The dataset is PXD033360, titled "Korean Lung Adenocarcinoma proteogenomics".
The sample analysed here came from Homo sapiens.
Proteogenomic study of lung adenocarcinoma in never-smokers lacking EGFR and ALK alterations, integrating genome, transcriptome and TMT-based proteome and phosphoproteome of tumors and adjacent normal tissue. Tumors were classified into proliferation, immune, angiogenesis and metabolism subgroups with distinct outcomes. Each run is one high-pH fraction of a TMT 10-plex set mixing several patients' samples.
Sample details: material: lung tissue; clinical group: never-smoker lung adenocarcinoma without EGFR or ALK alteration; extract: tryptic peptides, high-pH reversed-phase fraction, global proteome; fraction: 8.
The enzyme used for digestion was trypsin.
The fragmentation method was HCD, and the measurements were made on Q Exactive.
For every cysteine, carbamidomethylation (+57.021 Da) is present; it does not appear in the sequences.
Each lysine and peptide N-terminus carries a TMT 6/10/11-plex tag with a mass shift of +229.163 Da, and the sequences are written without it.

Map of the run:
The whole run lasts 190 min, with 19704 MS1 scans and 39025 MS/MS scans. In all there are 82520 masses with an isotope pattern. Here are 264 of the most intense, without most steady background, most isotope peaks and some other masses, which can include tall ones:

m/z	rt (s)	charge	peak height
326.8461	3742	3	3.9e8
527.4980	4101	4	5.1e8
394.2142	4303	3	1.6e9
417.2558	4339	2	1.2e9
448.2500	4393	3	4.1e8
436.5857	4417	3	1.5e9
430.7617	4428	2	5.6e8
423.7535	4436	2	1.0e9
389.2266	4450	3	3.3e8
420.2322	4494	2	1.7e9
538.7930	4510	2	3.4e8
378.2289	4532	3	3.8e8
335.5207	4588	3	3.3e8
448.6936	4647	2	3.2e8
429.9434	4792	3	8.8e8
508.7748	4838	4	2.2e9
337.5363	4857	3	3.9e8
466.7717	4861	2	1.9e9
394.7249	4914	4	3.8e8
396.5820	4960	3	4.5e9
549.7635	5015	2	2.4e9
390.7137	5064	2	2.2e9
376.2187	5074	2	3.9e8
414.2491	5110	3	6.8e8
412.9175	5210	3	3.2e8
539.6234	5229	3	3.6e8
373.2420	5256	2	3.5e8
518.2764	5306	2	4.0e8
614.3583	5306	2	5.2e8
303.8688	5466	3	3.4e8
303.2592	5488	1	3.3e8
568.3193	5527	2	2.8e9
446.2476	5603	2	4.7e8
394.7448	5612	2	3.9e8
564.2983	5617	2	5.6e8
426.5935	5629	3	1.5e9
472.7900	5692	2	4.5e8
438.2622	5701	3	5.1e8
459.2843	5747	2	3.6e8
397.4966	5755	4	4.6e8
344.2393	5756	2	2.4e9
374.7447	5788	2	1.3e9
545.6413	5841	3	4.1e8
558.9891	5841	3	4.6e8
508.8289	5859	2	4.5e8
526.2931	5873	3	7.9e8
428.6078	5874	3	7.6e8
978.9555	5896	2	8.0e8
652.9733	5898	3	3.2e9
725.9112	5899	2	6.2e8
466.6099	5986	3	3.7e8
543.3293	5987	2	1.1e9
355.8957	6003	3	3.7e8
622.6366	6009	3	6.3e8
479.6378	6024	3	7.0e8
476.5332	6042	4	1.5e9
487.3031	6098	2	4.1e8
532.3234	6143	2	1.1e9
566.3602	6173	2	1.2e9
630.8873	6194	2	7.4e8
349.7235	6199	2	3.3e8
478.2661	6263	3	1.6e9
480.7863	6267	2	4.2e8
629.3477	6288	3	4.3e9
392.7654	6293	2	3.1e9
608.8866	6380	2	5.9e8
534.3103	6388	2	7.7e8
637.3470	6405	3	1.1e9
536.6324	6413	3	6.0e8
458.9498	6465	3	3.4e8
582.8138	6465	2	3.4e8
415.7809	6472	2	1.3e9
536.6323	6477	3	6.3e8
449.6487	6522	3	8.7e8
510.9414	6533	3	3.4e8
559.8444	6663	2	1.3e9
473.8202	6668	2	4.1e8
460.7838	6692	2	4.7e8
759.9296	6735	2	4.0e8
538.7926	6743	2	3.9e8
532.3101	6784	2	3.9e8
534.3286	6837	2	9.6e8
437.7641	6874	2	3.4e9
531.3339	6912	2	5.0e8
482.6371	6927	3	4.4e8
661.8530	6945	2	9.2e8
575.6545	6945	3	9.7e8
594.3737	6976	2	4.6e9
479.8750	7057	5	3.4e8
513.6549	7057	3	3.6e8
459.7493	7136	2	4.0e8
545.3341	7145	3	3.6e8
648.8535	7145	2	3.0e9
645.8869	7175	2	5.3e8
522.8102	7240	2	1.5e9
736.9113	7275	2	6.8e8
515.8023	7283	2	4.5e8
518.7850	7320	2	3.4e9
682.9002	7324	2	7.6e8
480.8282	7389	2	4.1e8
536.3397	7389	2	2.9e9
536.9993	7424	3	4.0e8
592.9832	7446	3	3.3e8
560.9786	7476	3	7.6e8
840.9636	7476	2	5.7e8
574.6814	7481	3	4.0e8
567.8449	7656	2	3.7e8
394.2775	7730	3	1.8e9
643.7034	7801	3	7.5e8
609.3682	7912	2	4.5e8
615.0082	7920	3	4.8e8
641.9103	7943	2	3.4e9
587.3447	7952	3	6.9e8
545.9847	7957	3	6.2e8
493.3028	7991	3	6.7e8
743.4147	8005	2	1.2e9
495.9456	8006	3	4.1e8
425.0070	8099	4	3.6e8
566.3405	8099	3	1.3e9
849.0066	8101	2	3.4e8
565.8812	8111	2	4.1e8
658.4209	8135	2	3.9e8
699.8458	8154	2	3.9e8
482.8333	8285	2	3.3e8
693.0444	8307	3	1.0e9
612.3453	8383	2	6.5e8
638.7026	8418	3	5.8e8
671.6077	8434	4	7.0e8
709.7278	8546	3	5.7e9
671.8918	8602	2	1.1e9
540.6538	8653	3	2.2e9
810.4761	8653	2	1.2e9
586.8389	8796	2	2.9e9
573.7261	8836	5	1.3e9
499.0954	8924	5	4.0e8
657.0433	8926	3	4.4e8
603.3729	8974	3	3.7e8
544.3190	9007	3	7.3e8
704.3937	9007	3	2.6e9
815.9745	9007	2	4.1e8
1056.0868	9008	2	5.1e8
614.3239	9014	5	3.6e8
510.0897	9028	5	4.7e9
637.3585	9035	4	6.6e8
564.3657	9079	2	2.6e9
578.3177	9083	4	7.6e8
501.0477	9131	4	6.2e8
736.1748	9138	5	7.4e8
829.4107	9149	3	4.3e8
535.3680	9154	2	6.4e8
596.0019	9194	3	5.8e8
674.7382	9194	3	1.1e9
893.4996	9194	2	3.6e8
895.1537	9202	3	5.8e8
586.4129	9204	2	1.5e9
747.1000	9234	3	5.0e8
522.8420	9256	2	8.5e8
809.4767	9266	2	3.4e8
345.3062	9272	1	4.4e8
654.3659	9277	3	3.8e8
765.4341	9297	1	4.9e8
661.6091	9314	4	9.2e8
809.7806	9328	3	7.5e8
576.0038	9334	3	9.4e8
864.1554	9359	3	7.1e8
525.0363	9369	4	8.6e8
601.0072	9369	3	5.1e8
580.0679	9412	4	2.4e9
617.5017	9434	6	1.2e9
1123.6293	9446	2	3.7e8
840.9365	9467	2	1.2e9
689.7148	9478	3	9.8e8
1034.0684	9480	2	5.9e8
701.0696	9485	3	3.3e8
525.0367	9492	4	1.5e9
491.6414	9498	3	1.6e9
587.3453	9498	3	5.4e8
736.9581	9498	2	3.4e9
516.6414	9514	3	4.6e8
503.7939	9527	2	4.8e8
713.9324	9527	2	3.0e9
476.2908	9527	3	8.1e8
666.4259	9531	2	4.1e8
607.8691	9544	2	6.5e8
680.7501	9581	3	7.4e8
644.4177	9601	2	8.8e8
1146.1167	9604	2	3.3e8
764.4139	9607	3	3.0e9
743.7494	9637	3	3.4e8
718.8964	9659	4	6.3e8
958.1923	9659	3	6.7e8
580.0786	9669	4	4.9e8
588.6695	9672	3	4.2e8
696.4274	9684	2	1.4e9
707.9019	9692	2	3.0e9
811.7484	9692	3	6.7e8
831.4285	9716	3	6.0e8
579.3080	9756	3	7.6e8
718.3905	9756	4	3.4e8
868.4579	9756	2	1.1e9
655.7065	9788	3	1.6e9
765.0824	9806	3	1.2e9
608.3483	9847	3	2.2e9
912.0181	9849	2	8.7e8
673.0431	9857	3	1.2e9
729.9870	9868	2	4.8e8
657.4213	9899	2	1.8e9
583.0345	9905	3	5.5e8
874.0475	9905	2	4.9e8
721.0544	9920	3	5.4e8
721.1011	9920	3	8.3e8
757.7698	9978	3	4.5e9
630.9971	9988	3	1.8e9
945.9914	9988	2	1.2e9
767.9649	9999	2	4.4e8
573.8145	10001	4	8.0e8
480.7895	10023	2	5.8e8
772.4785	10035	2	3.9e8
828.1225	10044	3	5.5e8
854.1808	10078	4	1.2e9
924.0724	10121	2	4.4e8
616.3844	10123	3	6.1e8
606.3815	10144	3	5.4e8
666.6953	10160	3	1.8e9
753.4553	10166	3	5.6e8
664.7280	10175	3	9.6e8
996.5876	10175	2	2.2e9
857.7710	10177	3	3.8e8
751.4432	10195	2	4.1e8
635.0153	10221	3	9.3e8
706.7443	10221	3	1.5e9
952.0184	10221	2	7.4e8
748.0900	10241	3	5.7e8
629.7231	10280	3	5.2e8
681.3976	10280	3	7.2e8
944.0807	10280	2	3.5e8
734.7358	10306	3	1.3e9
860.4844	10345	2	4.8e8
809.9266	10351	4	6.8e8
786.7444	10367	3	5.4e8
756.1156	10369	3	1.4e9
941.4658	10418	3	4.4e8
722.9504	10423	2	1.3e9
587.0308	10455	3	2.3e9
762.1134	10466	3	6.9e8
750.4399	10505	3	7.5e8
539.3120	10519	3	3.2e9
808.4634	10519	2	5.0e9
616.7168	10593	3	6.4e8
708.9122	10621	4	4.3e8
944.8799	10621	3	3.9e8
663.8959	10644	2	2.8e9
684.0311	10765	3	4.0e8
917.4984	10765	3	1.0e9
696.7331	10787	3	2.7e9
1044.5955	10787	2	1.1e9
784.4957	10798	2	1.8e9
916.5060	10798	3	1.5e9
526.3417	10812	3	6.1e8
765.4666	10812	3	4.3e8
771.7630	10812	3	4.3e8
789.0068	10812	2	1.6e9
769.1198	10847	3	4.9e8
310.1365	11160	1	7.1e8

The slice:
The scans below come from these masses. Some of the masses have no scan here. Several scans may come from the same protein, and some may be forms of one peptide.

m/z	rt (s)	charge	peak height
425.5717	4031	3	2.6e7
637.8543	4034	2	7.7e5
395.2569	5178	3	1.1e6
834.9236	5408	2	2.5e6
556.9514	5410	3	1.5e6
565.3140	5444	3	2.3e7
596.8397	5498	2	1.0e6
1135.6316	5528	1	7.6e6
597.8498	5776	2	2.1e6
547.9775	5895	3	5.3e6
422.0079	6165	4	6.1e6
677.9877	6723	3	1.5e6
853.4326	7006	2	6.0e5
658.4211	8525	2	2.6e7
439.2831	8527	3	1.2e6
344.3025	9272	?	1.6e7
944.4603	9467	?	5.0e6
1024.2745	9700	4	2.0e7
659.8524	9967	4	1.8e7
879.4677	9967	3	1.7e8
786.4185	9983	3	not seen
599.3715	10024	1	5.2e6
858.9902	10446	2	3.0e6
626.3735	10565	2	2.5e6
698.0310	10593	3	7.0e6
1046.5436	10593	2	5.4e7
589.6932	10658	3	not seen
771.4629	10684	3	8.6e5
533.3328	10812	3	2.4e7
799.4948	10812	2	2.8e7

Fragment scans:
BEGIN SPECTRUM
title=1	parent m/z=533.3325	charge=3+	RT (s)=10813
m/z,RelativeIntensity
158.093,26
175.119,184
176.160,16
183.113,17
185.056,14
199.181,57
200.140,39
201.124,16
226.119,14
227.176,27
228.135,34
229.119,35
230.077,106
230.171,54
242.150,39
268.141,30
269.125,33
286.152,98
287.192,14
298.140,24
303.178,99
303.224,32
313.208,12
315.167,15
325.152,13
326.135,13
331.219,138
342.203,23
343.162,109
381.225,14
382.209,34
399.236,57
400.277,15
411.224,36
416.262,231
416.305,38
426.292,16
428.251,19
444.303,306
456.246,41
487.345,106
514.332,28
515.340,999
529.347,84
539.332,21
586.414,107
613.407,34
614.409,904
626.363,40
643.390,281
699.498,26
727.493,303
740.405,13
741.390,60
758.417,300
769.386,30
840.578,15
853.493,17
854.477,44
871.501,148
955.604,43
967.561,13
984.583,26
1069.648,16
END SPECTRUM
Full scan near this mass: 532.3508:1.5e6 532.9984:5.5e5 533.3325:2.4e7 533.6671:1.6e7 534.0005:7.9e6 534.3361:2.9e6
Best hit: TLAVLLDNILQR
Estimated probability: 99%
Fragment annotation: 158.09 y1-NH3, 175.12 y1, 199.18 int LL-CO, 200.14 int NI-CO, 201.12 int LD-CO, 227.18 int LL, 228.14 int NI, 229.12 int LD, 230.08 int DN, 230.17 cleaved tag, 242.15 int LQ, 286.15 y2-NH3, 303.18 y2, 303.22 a1, 331.22 b1, 342.20 int LLD, 343.16 int LDN, 399.24 y3-NH3, 416.26 y3, 416.31 a2, 426.29 b2-H2O, 444.30 b2, 456.25 int LLDN, 487.35 a3, 515.34 b3, 529.35 y4, 586.41 a4, 614.41 b4, 626.36 y5-NH3, 643.39 y5, 699.50 a5, 727.49 b5, 740.41 y6-H2O, 741.39 y6-NH3, 758.42 y6, 840.58 b6, 853.49 y7-H2O, 854.48 y7-NH3, 871.50 y7, 955.60 b7, 967.56 y8-NH3, 984.58 y8, 1069.65 b8

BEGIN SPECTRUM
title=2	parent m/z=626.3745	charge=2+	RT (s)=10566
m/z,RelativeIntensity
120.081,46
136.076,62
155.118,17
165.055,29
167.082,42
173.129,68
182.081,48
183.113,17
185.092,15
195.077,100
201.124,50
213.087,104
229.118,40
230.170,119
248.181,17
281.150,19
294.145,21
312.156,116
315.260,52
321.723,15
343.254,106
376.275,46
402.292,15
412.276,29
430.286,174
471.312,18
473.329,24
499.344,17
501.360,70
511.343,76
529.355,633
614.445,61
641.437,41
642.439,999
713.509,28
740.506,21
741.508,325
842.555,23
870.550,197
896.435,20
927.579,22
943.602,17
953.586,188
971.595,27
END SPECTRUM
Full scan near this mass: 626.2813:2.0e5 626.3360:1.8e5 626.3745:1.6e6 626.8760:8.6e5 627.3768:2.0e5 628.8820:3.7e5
Best hit: ISVIVETVY
Estimated probability: 99%
Fragment annotation: 136.08 Imm-Y, 173.13 int TV-CO, 182.08 y1, 183.11 int TV-H2O, 201.12 int TV, 229.12 int VE, 230.17 cleaved tag, 281.15 y2, 315.26 a1, 343.25 b1, 402.29 a2, 412.28 b2-H2O, 430.29 b2, 501.36 a3, 511.34 b3-H2O, 529.36 b3, 614.45 a4, 642.44 b4, 713.51 a5, 741.51 b5, 842.56 a6, 870.55 b6, 943.60 a7, 953.59 b7-H2O, 971.60 b7

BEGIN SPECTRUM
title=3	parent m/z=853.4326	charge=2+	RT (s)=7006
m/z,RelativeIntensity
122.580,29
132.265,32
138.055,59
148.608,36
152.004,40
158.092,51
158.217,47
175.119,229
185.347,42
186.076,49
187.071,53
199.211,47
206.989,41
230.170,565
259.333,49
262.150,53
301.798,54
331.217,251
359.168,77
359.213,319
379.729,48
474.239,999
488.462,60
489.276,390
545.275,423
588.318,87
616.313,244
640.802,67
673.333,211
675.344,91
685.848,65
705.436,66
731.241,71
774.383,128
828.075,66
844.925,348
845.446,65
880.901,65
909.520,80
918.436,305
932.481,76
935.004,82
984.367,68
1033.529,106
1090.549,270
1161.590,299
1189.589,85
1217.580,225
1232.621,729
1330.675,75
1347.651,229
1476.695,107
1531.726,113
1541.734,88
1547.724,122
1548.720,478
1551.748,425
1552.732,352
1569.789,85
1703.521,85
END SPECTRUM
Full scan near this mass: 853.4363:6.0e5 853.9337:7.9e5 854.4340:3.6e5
Best hit: EDAAGTSGLGELNSR
Estimated probability: 99%
Fragment annotation: 158.09 y1-NH3, 175.12 y1, 187.07 int DA, 230.17 cleaved tag, 262.15 y2, 331.22 a1, 359.17 y3-NH3, 359.21 b1, 474.24 b2, 489.28 y4, 545.28 b3, 588.32 a4, 616.31 b4, 673.33 b5, 675.34 y6, 774.38 b6, 844.93 precursor-NH3(2+), 845.45 y8, 918.44 b8, 932.48 y9, 1033.53 y10, 1090.55 y11, 1161.59 y12, 1189.59 a11, 1217.58 b11, 1232.62 y13, 1330.68 b12, 1347.65 y14, 1531.73 b14

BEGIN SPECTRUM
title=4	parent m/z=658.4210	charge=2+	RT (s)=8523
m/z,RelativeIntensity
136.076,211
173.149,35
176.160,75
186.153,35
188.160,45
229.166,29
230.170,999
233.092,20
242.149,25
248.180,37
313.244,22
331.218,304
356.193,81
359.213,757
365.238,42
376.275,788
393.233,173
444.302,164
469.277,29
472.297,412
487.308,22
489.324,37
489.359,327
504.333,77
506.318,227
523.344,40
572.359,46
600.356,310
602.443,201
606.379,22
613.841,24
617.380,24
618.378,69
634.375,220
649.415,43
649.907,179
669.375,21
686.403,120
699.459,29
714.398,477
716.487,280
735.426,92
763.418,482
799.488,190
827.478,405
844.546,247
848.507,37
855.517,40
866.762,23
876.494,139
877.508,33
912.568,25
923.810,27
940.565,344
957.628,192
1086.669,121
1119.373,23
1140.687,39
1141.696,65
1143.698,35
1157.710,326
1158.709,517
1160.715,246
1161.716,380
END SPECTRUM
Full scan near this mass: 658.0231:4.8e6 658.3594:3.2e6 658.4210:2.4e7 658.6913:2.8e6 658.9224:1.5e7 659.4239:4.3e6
Best hit: ELQNLLK
Estimated probability: 80%
Lower-ranked matches: EIQNLIK, 15%
Mass alone cannot separate the I and L versions.
Fragment annotation, assuming the first: 230.17 cleaved tag, 242.15 int LQ, 331.22 a1, 356.19 int LQN, 359.21 b1, 376.28 y1, 444.30 a2, 469.28 int LQNL, 472.30 b2, 489.36 y2, 572.36 a3, 600.36 b3, 602.44 y3, 649.42 precursor-H2O(2+), 649.91 precursor-NH3(2+), 686.40 a4, 699.46 y4-NH3, 714.40 b4, 716.49 y4, 799.49 a5, 827.48 b5, 844.55 y5, 912.57 a6, 940.57 b6, 957.63 y6

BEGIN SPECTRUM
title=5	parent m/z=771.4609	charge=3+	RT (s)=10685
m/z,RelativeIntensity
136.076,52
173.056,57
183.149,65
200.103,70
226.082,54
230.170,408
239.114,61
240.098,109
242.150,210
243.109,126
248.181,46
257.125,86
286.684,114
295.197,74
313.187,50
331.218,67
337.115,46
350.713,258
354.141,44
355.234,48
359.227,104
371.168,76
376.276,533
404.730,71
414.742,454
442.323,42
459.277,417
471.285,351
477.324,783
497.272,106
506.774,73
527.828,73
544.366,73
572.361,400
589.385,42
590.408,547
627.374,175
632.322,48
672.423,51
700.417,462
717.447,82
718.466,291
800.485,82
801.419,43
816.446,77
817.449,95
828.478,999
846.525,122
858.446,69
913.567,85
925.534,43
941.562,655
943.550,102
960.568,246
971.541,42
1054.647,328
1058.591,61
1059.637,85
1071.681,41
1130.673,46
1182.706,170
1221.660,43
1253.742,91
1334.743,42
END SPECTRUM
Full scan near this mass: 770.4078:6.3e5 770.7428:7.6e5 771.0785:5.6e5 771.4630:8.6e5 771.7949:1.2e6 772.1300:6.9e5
Best hit: TQLQQLLQAVNQQLTK
Estimated probability: 99%
Fragment annotation: 200.10 int QA, 230.17 cleaved tag, 242.15 int QL, 243.11 int NQ, 257.13 int QQ, 313.19 int LQA, 331.22 b1, 355.23 int QLL, 371.17 int NQQ, 376.28 y1, 459.28 b2, 477.32 y2, 544.37 a3, 572.36 b3, 590.41 y3, 672.42 a4, 700.42 b4, 718.47 y4, 800.49 a5, 828.48 b5, 846.53 y5, 913.57 a6, 941.56 b6, 943.55 y6-NH3, 960.57 y6, 1054.65 b7, 1059.64 y7, 1130.67 y8, 1182.71 b8, 1253.74 b9

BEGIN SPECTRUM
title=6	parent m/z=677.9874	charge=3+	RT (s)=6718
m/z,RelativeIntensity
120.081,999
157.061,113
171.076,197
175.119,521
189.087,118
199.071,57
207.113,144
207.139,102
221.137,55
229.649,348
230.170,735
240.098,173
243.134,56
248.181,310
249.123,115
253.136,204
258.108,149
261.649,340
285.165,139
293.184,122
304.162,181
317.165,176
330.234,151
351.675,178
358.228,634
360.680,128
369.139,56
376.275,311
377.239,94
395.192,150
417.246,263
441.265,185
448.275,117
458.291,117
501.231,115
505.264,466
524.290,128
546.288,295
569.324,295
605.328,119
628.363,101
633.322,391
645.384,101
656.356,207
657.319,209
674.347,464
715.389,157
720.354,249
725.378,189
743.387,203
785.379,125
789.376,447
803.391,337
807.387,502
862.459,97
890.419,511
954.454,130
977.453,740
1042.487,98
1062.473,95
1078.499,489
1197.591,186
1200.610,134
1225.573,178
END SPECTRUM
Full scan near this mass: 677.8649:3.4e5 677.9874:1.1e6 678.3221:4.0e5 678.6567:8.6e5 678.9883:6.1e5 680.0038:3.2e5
Best hit: QM(ox)QSSFTSSEQELER
Estimated probability: 99%
Fragment annotation: 120.08 Imm-F, 171.08 int TS-H2O, 175.12 y1, 189.09 int TS, 230.17 cleaved tag, 240.10 int EQ-H2O, 243.13 int EL, 249.12 int FT, 258.11 int EQ, 304.16 y2, 330.23 a1, 358.23 b1, 417.25 y3, 441.27 b2-CH4SO, 505.26 b2, 546.29 y4, 569.32 b3-CH4SO, 605.33 a3, 633.32 b3, 656.36 b4-CH4SO, 657.32 y5-NH3, 674.35 y5, 720.35 b4, 743.39 b5-CH4SO, 785.38 y6-H2O, 789.38 b5-H2O, 803.39 y6, 807.39 b5, 890.42 y7, 954.45 b6, 977.45 y8, 1078.50 y9, 1225.57 y10

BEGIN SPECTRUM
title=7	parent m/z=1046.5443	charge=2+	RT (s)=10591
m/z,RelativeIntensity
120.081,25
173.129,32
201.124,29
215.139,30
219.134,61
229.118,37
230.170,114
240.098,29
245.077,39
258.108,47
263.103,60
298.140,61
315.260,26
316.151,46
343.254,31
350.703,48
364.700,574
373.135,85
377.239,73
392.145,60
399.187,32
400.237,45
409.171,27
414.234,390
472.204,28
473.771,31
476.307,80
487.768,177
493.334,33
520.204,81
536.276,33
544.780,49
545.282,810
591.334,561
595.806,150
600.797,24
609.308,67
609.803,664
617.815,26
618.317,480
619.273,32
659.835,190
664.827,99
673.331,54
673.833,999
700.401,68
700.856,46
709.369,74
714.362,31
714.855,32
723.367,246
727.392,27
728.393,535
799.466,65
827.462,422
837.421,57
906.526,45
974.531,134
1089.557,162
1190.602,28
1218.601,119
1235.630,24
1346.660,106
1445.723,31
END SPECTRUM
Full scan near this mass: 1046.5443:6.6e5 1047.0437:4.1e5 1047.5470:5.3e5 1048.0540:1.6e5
Best hit: FVDHVFDEQVIDSLTV
Estimated probability: 99%
Fragment annotation: 120.08 Imm-F, 201.12 y2-H2O, 215.14 int LT, 219.13 y2, 229.12 int ID, 230.17 cleaved tag, 240.10 int EQ-H2O, 245.08 int DE, 258.11 int EQ, 263.10 int FD, 298.14 int IDS-H2O, 316.15 int IDS, 373.14 int DEQ, 377.24 b1, 392.15 int FDE, 472.20 int DEQV, 476.31 b2, 520.20 int FDEQ, 591.33 b3, 600.80 b8-H2O(2+), 609.80 b8(2+), 664.83 b9-H2O(2+), 673.83 b9(2+), 700.40 a4, 714.36 b10-H2O(2+), 714.86 b10-NH3(2+), 723.37 b10(2+), 728.39 b4, 799.47 a5, 827.46 b5, 837.42 b12(2+), 974.53 b6, 1089.56 b7, 1190.60 a8, 1218.60 b8, 1346.66 b9, 1445.72 b10

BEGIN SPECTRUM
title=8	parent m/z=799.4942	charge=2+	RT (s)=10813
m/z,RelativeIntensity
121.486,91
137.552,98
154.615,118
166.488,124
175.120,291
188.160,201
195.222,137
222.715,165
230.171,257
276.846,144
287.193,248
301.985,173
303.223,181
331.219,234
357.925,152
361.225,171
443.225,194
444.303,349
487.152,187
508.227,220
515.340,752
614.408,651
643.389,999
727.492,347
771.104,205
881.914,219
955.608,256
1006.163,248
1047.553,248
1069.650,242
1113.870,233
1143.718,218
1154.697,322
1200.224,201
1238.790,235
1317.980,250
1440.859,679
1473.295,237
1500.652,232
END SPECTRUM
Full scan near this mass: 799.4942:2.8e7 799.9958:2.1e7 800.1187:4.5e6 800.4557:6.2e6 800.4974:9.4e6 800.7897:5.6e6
Same neutral mass as scan 1, at another charge and at about the same time. The peaks in common include scan 1's b2, b3, b4, b5, b7, b8, y1 and y5.
Best hit: TLAVLLDNILQR
Estimated probability: 99%
Fragment annotation: 175.12 y1, 230.17 cleaved tag, 303.22 a1, 331.22 b1, 444.30 b2, 515.34 b3, 614.41 b4, 643.39 y5, 727.49 b5, 955.61 b7, 1069.65 b8, 1154.70 y10

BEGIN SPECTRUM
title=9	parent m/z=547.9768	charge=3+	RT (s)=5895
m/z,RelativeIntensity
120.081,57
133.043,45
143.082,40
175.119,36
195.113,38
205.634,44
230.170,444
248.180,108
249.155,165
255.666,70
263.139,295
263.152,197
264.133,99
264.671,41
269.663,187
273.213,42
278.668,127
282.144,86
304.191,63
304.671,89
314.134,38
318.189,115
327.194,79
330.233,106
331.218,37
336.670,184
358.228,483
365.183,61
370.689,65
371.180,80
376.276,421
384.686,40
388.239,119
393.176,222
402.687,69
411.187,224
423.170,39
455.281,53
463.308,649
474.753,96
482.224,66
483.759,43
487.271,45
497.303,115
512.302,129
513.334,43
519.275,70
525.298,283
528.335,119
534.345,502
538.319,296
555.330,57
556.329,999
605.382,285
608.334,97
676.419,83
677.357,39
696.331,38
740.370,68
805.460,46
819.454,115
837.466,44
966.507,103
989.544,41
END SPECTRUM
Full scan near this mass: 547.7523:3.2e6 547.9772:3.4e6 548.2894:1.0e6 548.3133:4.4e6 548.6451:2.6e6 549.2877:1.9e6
Best hit: QPTPPSEAAASK
Estimated probability: 99%
Fragment annotation: 143.08 int AA, 195.11 int PP, 230.17 cleaved tag, 264.13 int PPS-H2O, 282.14 int PPS, 314.13 int PSE, 330.23 a1, 358.23 b1, 376.28 y1, 411.19 int PPSE, 455.28 b2, 463.31 y2, 482.22 int PPSEA, 528.34 a3, 534.35 y3, 538.32 b3-H2O, 556.33 b3, 605.38 y4, 676.42 y5, 805.46 y6, 819.45 b6-H2O, 837.47 b6, 966.51 b7, 989.54 y8

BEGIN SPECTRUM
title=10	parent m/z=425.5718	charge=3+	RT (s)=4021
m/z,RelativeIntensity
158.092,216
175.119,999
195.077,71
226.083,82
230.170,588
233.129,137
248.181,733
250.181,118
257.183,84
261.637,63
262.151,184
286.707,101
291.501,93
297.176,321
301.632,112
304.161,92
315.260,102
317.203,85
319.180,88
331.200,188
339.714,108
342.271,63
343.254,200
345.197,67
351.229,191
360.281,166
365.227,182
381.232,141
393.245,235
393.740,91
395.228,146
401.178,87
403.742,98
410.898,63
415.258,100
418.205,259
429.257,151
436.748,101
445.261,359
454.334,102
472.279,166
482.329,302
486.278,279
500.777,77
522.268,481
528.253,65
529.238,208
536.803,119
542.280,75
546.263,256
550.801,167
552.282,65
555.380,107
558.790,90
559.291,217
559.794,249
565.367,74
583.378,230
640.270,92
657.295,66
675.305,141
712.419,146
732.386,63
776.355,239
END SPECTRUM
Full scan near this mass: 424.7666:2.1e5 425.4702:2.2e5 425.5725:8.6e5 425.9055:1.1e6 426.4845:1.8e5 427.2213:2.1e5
Best hit: LRTEQNER
Estimated probability: 99%
Fragment annotation: 158.09 y1-NH3, 175.12 y1, 230.17 cleaved tag, 250.18 b2(2+), 304.16 y2, 315.26 a1, 343.25 b1, 365.23 b4(2+), 401.18 y3-NH3, 418.21 y3, 429.26 b5(2+), 482.33 b2-NH3, 486.28 b6(2+), 528.25 y4-H2O, 529.24 y4-NH3, 542.28 b7-NH3(2+), 546.26 y4, 550.80 b7(2+), 583.38 b3-NH3, 657.30 y5-H2O, 675.31 y5, 712.42 b4-NH3, 776.36 y6

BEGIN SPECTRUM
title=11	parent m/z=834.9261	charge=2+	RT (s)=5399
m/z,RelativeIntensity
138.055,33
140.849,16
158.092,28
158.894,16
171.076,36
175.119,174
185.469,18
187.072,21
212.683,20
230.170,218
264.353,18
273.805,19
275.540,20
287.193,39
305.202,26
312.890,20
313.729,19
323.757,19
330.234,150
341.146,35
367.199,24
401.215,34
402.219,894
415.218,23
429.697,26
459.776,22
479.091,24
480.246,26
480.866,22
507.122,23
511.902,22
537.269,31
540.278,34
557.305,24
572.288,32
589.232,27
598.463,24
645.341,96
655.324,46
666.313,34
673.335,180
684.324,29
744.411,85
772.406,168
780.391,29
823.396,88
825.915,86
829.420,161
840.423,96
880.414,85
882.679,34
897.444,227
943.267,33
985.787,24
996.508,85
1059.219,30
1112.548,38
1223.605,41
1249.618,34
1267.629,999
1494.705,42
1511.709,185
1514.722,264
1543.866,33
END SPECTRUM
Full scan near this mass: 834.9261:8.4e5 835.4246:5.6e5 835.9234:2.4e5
Best hit: GDP(ox)GTVGP(ox)P(ox)GPVGER
Estimated probability: 75%
Fragment annotation: 158.09 y1-NH3, 171.08 int P(ox)G, 175.12 y1, 187.07 int GE, 230.17 cleaved tag, 287.19 b1, 341.15 int GP(ox)P(ox)G, 367.20 int P(ox)GPV, 402.22 b2, 480.25 int P(ox)P(ox)GPV, 537.27 int P(ox)P(ox)GPVG, 540.28 y5-NH3, 557.31 y5, 572.29 b4, 645.34 a5, 655.32 b5-H2O, 673.34 b5, 744.41 a6, 772.41 b6, 823.40 y8-NH3, 825.92 precursor-H2O(2+), 829.42 b7, 840.42 y8, 880.41 y9-NH3, 897.44 y9, 996.51 y10, 1112.55 b10, 1249.62 y13-H2O, 1267.63 y13

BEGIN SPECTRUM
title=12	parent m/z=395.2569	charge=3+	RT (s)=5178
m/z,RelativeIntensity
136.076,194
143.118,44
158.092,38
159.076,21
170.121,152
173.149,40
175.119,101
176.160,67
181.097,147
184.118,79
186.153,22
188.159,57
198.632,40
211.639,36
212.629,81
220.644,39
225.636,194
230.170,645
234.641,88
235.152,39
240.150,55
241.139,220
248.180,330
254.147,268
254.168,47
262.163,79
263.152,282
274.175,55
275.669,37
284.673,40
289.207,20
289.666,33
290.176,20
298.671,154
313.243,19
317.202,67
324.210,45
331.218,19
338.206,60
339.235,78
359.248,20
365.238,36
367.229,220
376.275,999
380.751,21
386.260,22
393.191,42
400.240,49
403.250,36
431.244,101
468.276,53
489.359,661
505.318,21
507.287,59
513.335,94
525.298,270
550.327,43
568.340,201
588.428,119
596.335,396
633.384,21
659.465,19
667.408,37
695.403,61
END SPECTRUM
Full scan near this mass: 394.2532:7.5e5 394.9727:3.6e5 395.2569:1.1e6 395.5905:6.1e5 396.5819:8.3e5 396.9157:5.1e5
Best hit: HTGAVLK
Estimated probability: 99%
Fragment annotation: 159.08 int TG, 184.12 b1(2+), 225.64 b2-H2O(2+), 230.17 cleaved tag, 234.64 b2(2+), 254.15 b3-H2O(2+), 263.15 b3(2+), 289.67 b4-H2O(2+), 298.67 b4(2+), 339.24 a1, 359.25 y1-NH3, 367.23 b1, 376.28 y1, 468.28 b2, 489.36 y2, 507.29 b3-H2O, 525.30 b3, 568.34 a4, 588.43 y3, 596.34 b4, 659.47 y4, 667.41 a5, 695.40 b5

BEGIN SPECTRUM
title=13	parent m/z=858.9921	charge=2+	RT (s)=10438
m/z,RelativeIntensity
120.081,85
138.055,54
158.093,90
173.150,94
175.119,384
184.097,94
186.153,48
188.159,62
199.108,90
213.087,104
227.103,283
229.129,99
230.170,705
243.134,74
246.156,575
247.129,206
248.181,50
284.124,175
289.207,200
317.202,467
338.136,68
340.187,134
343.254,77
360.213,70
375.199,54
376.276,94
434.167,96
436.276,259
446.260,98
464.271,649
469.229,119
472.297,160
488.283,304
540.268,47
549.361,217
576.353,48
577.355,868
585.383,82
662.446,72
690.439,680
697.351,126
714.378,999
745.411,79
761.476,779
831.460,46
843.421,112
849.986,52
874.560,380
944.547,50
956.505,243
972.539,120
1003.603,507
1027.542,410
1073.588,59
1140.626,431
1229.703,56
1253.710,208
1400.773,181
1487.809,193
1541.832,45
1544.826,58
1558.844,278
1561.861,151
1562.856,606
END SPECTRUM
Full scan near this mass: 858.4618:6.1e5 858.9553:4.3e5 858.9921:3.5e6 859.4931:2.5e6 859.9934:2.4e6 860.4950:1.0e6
Best hit: SFLLALEPELEAR
Estimated probability: 99%
Fragment annotation: 120.08 Imm-F, 158.09 y1-NH3, 175.12 y1, 199.11 int EP-CO, 227.10 int EP, 229.13 y2-NH3, 230.17 cleaved tag, 243.13 int LE, 246.16 y2, 289.21 a1, 317.20 b1, 340.19 int LEP, 375.20 y3, 436.28 a2, 446.26 b2-H2O, 464.27 b2, 469.23 int LEPE, 488.28 y4, 540.27 int PELEA, 549.36 a3, 577.36 b3, 662.45 a4, 690.44 b4, 697.35 y6-NH3, 714.38 y6, 761.48 b5, 843.42 y7, 849.99 precursor-H2O(2+), 874.56 b6, 956.51 y8, 1003.60 b7, 1027.54 y9, 1140.63 y10, 1229.70 b9, 1253.71 y11, 1400.77 y12

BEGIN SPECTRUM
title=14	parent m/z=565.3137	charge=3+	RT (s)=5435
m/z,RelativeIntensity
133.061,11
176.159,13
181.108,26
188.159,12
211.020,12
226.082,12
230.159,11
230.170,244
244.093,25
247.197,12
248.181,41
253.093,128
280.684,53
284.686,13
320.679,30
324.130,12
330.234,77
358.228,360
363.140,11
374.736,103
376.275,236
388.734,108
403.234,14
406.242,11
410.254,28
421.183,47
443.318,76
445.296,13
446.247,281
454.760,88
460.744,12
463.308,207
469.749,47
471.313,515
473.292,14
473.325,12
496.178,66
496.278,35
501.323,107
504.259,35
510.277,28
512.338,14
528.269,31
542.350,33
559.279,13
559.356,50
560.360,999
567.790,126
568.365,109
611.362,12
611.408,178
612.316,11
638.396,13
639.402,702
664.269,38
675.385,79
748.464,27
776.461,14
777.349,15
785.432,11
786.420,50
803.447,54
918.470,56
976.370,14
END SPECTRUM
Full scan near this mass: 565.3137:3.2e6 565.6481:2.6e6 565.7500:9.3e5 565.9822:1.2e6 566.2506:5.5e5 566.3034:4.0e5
Best hit: QLPAHDQDPSK
Estimated probability: 99%
Fragment annotation: 230.17 cleaved tag, 244.09 int DQ, 253.09 int HD, 280.68 y3(2+), 324.13 int AHD, 330.23 a1, 358.23 b1, 376.28 y1, 388.73 b5(2+), 421.18 int PAHD, 443.32 a2, 445.30 y2-H2O, 446.25 b6(2+), 463.31 y2, 471.31 b2, 496.18 int HDQD, 510.28 b7(2+), 528.27 y7(2+), 542.35 y3-H2O, 559.28 b8-NH3(2+), 560.36 y3, 567.79 b8(2+), 568.37 b3, 611.41 a4, 612.32 y9(2+), 639.40 b4, 664.27 int PAHDQD, 675.39 y4, 748.46 a5, 776.46 b5, 785.43 y5-H2O, 786.42 y5-NH3, 803.45 y5, 918.47 y6

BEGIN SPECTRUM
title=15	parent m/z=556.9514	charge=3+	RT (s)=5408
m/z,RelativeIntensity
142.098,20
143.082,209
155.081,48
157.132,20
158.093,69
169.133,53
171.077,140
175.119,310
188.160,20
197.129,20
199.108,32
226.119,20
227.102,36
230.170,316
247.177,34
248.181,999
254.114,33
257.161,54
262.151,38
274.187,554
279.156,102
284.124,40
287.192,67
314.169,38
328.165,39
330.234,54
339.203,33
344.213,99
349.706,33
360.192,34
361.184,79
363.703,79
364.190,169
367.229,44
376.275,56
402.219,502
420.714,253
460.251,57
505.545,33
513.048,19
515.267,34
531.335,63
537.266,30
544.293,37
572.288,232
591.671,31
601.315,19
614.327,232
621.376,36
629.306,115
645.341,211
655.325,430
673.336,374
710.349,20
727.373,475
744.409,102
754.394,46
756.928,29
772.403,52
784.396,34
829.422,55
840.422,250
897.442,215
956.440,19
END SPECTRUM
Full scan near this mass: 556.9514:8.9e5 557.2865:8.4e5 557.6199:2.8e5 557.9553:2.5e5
Best hit: GDP(ox)GTVGP(ox)P(ox)GPVGER
Estimated probability: 90%
Fragment annotation: 143.08 int P(ox)G-CO, 155.08 int GP, 158.09 y1-NH3, 169.13 int PV-CO, 171.08 int P(ox)G, 175.12 y1, 197.13 int PV, 199.11 int P(ox)P(ox)-CO, 227.10 int P(ox)P(ox), 230.17 cleaved tag, 279.16 y5(2+), 284.12 int GP(ox)P(ox), 287.19 b1, 361.18 y3, 364.19 y7(2+), 402.22 b2, 420.71 y8(2+), 460.25 y4, 515.27 b3, 537.27 int P(ox)P(ox)GPVG, 544.29 a4, 572.29 b4, 614.33 y6, 645.34 a5, 655.33 b5-H2O, 673.34 b5, 710.35 y7-NH3, 727.37 y7, 744.41 a6, 754.39 b6-H2O, 772.40 b6, 829.42 b7, 840.42 y8, 897.44 y9

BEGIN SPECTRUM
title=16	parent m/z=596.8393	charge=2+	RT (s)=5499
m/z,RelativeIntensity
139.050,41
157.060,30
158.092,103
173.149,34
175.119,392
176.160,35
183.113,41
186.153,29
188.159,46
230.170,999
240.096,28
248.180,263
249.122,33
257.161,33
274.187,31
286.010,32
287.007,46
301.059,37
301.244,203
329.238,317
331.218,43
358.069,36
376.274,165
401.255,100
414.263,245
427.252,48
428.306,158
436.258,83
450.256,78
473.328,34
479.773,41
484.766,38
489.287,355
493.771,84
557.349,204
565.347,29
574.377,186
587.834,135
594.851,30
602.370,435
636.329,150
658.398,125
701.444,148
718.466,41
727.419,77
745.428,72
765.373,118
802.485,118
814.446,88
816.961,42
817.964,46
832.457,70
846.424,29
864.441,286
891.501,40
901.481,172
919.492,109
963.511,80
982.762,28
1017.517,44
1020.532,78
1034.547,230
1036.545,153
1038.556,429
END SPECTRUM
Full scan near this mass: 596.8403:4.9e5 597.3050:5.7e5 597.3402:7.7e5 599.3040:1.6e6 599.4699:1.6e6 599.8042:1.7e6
Best hit: VVETSSSVR
Estimated probability: 99%
Fragment annotation: 158.09 y1-NH3, 175.12 y1, 230.17 cleaved tag, 257.16 y2-NH3, 274.19 y2, 301.24 a1, 329.24 b1, 428.31 b2, 557.35 b3, 587.83 precursor-H2O(2+), 636.33 y6, 658.40 b4, 727.42 b5-H2O, 745.43 b5, 765.37 y7, 814.45 b6-H2O, 832.46 b6, 846.42 y8-H2O, 864.44 y8, 891.50 a7, 901.48 b7-H2O, 919.49 b7

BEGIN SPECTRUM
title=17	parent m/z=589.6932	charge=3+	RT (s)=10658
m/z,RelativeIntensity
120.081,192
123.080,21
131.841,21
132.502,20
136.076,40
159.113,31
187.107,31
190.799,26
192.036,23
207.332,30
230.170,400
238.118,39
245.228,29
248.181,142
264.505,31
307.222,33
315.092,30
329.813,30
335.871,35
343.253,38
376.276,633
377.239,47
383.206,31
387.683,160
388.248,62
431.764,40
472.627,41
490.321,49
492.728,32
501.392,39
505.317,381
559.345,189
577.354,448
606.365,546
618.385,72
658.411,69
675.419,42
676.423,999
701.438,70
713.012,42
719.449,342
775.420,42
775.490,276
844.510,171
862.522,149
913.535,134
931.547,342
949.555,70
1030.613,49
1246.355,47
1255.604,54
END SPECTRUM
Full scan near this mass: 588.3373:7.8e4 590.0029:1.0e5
Best hit: FLSVVSSVLTEK
Estimated probability: 99%
Fragment annotation: 120.08 Imm-F, 159.11 int SV-CO, 187.11 int SV, 230.17 cleaved tag, 376.28 y1, 377.24 b1, 490.32 b2, 505.32 y2, 559.35 b3-H2O, 577.35 b3, 606.37 y3, 658.41 b4-H2O, 676.42 b4, 701.44 y4-H2O, 719.45 y4, 775.49 b5, 844.51 b6-H2O, 862.52 b6, 931.55 b7-H2O, 949.56 b7, 1030.61 b8-H2O

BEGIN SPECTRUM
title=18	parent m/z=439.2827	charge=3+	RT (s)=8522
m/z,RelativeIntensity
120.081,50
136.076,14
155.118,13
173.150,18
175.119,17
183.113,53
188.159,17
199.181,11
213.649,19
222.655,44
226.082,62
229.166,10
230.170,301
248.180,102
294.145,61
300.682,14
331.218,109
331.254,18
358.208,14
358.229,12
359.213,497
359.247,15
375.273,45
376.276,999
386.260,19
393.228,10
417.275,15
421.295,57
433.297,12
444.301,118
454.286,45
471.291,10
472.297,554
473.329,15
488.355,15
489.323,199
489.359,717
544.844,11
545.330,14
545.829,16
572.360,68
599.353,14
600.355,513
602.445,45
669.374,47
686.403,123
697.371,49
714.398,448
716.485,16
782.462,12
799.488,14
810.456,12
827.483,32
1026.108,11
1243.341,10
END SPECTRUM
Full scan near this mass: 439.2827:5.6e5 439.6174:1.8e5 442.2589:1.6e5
Best hit: ELQNLLK
Estimated probability: 80%
Lower-ranked matches: EIQNLIK, 15%
Mass alone cannot separate the I and L versions.
Fragment annotation, assuming the first: 230.17 cleaved tag, 331.22 a1, 359.21 b1, 359.25 y1-NH3, 376.28 y1, 444.30 a2, 454.29 b2-H2O, 472.30 b2, 489.36 y2, 572.36 a3, 600.36 b3, 602.45 y3, 686.40 a4, 697.37 b4-NH3, 714.40 b4, 716.49 y4, 799.49 a5, 810.46 b5-NH3, 827.48 b5

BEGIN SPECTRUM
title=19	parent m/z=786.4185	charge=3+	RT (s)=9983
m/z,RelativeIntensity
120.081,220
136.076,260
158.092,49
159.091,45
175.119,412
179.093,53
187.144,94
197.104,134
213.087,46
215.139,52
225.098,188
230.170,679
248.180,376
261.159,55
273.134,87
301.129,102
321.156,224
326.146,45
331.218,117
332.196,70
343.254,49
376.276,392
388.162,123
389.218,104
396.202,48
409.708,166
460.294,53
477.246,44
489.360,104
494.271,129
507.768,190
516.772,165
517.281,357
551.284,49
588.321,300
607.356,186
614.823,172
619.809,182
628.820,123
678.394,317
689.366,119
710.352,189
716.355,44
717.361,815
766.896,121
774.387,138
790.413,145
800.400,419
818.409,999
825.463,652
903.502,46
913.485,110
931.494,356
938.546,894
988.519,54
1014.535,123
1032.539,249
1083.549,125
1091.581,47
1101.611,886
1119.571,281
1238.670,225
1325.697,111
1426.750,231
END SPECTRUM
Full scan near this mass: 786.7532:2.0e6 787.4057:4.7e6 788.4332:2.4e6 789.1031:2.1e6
Best hit: TGEAETITSHYLFALGVYR
Estimated probability: 99%
Fragment annotation: 120.08 Imm-F, 136.08 Imm-Y, 158.09 y1-NH3, 175.12 y1, 187.14 int TI-CO, 197.10 int SH-CO, 215.14 int TI, 225.10 int SH, 230.17 cleaved tag, 261.16 int LF, 273.13 int HY-CO, 301.13 int HY, 321.16 y2-NH3, 326.15 int TSH, 331.22 b1, 332.20 int LFA, 388.16 int SHY, 389.22 int FALG, 477.25 y4-NH3, 494.27 y4, 517.28 b3, 588.32 b4, 607.36 y5, 619.81 b10-H2O(2+), 628.82 b10(2+), 678.39 y6, 689.37 a5, 710.35 b11(2+), 717.36 b5, 766.90 b12(2+), 790.41 a6, 800.40 b6-H2O, 818.41 b6, 825.46 y7, 903.50 a7, 913.49 b7-H2O, 931.49 b7, 938.55 y8, 1014.54 b8-H2O, 1032.54 b8, 1091.58 a9, 1101.61 y9, 1119.57 b9, 1238.67 y10, 1325.70 y11, 1426.75 y12

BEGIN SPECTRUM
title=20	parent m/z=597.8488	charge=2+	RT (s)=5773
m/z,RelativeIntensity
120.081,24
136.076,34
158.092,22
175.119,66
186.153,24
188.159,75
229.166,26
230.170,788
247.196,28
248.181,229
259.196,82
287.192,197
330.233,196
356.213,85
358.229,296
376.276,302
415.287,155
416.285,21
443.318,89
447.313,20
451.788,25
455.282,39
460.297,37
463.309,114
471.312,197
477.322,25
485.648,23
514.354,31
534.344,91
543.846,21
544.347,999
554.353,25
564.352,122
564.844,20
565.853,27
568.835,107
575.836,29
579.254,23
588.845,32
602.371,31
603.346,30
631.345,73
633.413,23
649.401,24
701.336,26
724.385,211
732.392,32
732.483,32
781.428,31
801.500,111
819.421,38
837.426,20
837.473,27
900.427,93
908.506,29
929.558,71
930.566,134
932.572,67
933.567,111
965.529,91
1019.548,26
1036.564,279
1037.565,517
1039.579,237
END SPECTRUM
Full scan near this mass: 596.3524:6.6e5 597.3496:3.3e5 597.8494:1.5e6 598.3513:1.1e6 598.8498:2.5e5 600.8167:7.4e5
Best hit: GAICTSK
Estimated probability: 99%
Fragment annotation: 230.17 cleaved tag, 259.20 a1, 287.19 b1, 330.23 a2, 358.23 b2, 376.28 y1, 443.32 a3, 463.31 y2, 471.31 b3, 564.35 y3, 588.85 precursor-H2O(2+), 603.35 a4, 631.35 b4, 724.39 y4, 732.39 b5, 819.42 b6, 837.47 y5, 908.51 y6

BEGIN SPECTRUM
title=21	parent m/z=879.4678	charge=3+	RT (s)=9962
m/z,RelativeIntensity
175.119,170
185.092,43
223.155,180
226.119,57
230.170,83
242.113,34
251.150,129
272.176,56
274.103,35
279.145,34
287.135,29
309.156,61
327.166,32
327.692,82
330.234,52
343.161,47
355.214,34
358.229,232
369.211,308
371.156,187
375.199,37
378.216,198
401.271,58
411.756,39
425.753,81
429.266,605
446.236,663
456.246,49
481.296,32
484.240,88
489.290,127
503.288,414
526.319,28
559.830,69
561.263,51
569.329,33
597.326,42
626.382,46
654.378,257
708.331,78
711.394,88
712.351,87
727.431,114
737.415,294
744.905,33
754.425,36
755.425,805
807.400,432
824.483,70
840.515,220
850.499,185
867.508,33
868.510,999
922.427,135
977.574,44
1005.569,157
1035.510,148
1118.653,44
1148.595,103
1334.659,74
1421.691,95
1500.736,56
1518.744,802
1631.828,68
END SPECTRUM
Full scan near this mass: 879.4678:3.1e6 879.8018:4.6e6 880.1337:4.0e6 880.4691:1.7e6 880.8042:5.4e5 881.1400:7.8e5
Best hit: QAPQTIHLPSGEILDVFDAAER
Estimated probability: 99%
Fragment annotation: 175.12 y1, 185.09 int PS, 223.16 int IH-CO, 226.12 int PQ, 230.17 cleaved tag, 242.11 int PSG, 251.15 int IH, 274.10 int SGE, 287.14 y2-NH3, 309.16 int PQT-H2O, 327.17 int PQT, 330.23 a1, 358.23 b1, 371.16 int PSGE, 375.20 y3, 401.27 a2, 429.27 b2, 446.24 y4, 484.24 int PSGEI, 503.29 b7(2+), 526.32 b3, 559.83 b8(2+), 561.26 y5, 597.33 int PSGEIL, 626.38 a4, 654.38 b4, 708.33 y6, 727.43 a5, 737.42 b5-H2O, 744.91 b12(2+), 755.43 b5, 807.40 y7, 840.52 a6, 850.50 b6-H2O, 868.51 b6, 922.43 y8, 977.57 a7, 1005.57 b7, 1035.51 y9, 1118.65 b8, 1148.60 y10, 1334.66 y12, 1421.69 y13, 1500.74 y14-H2O, 1518.74 y14, 1631.83 y15

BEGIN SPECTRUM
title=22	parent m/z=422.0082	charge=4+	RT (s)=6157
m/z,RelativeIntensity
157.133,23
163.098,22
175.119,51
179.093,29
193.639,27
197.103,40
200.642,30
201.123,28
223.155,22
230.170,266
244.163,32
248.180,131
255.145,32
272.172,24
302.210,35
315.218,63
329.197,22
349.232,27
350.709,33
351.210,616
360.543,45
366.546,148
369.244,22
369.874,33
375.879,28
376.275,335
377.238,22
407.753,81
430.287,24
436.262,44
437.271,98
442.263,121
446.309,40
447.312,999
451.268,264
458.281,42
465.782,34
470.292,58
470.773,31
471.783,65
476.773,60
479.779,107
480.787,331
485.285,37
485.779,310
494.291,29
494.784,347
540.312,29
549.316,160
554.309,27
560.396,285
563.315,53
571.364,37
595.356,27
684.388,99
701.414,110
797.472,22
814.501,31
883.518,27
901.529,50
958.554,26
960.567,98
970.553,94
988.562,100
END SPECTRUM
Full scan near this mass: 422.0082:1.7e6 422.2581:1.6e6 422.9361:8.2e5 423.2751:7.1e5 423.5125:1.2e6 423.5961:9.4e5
Best hit: RTVDLSSHLAK
Estimated probability: 99%
Fragment annotation: 193.64 b1(2+), 201.12 int TV, 230.17 cleaved tag, 244.16 b2(2+), 349.23 y4(2+), 351.21 b4(2+), 375.88 b8(3+), 376.28 y1, 407.75 b5(2+), 430.29 y2-NH3, 436.26 y6(2+), 442.26 b6-H2O(2+), 447.31 y2, 451.27 b6(2+), 470.29 b2-NH3, 485.78 b7-H2O(2+), 494.78 b7(2+), 554.31 b8-H2O(2+), 560.40 y3, 563.32 b8(2+), 684.39 b4-NH3, 701.41 b4, 797.47 b5-NH3, 814.50 b5, 883.52 b6-H2O, 901.53 b6, 960.57 a7, 970.55 b7-H2O, 988.56 b7

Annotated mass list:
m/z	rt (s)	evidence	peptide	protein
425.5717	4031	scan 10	LRTEQNER	KTN1
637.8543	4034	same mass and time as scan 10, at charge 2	LRTEQNER	KTN1
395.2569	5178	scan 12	HTGAVLK	RPN1
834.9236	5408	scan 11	GDP(ox)GTVGP(ox)P(ox)GPVGER (uncertain)	COL5A2, if the peptide is right
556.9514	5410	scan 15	GDP(ox)GTVGP(ox)P(ox)GPVGER	COL5A2
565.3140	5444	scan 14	QLPAHDQDPSK	TES
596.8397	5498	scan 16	VVETSSSVR	KTN1
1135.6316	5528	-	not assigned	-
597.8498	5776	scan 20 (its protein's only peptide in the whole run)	GAICTSK	NTN4 (rests on one peptide)
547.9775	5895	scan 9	QPTPPSEAAASK	KTN1
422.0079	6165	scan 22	RTVDLSSHLAK	RPN1
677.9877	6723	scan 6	QM(ox)QSSFTSSEQELER	KTN1
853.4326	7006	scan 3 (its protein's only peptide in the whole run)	EDAAGTSGLGELNSR	GPATCH4 (rests on one peptide)
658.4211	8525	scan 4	ELQNLLK (I or L uncertain)	KTN1 (or a close relative)
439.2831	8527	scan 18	ELQNLLK (I or L uncertain)	KTN1 (or a close relative)
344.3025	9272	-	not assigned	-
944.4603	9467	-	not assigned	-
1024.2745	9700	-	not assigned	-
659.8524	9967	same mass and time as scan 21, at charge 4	QAPQTIHLPSGEILDVFDAAER	ACO1
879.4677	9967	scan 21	QAPQTIHLPSGEILDVFDAAER	ACO1
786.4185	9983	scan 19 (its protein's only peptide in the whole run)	TGEAETITSHYLFALGVYR	KDELR1 (rests on one peptide)
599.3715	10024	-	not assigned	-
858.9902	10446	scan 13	SFLLALEPELEAR	RPN1
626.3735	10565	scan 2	ISVIVETVY	RPN1
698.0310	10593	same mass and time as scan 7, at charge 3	FVDHVFDEQVIDSLTV	RPN1
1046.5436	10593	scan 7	FVDHVFDEQVIDSLTV	RPN1
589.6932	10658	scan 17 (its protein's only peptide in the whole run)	FLSVVSSVLTEK	HBZ (or a close relative) (rests on one peptide)
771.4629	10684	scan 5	TQLQQLLQAVNQQLTK	KTN1
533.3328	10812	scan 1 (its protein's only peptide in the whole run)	TLAVLLDNILQR	MGAT5 (rests on one peptide)
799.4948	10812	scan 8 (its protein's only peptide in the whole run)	TLAVLLDNILQR	MGAT5 (rests on one peptide)

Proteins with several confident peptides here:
- Scans 2, 7, 12, 13 and 22: 5 peptides of Dolichyl-diphosphooligosaccharide--protein glycosyltransferase subunit 1 (RPN1, P04843). These scans cover residues 38-48, 68-80, 127-135, 252-258 and 355-370 of its 607 residues.
- Scans 4, 5, 6, 9, 10, 16 and 18: 6 peptides of Kinectin (KTN1, Q86UP2). These scans cover residues 104-112, 151-162, 864-870, 1177-1191, 1269-1276 and 1333-1348 of its 1357 residues. 1 of the peptides could also come from a close relative.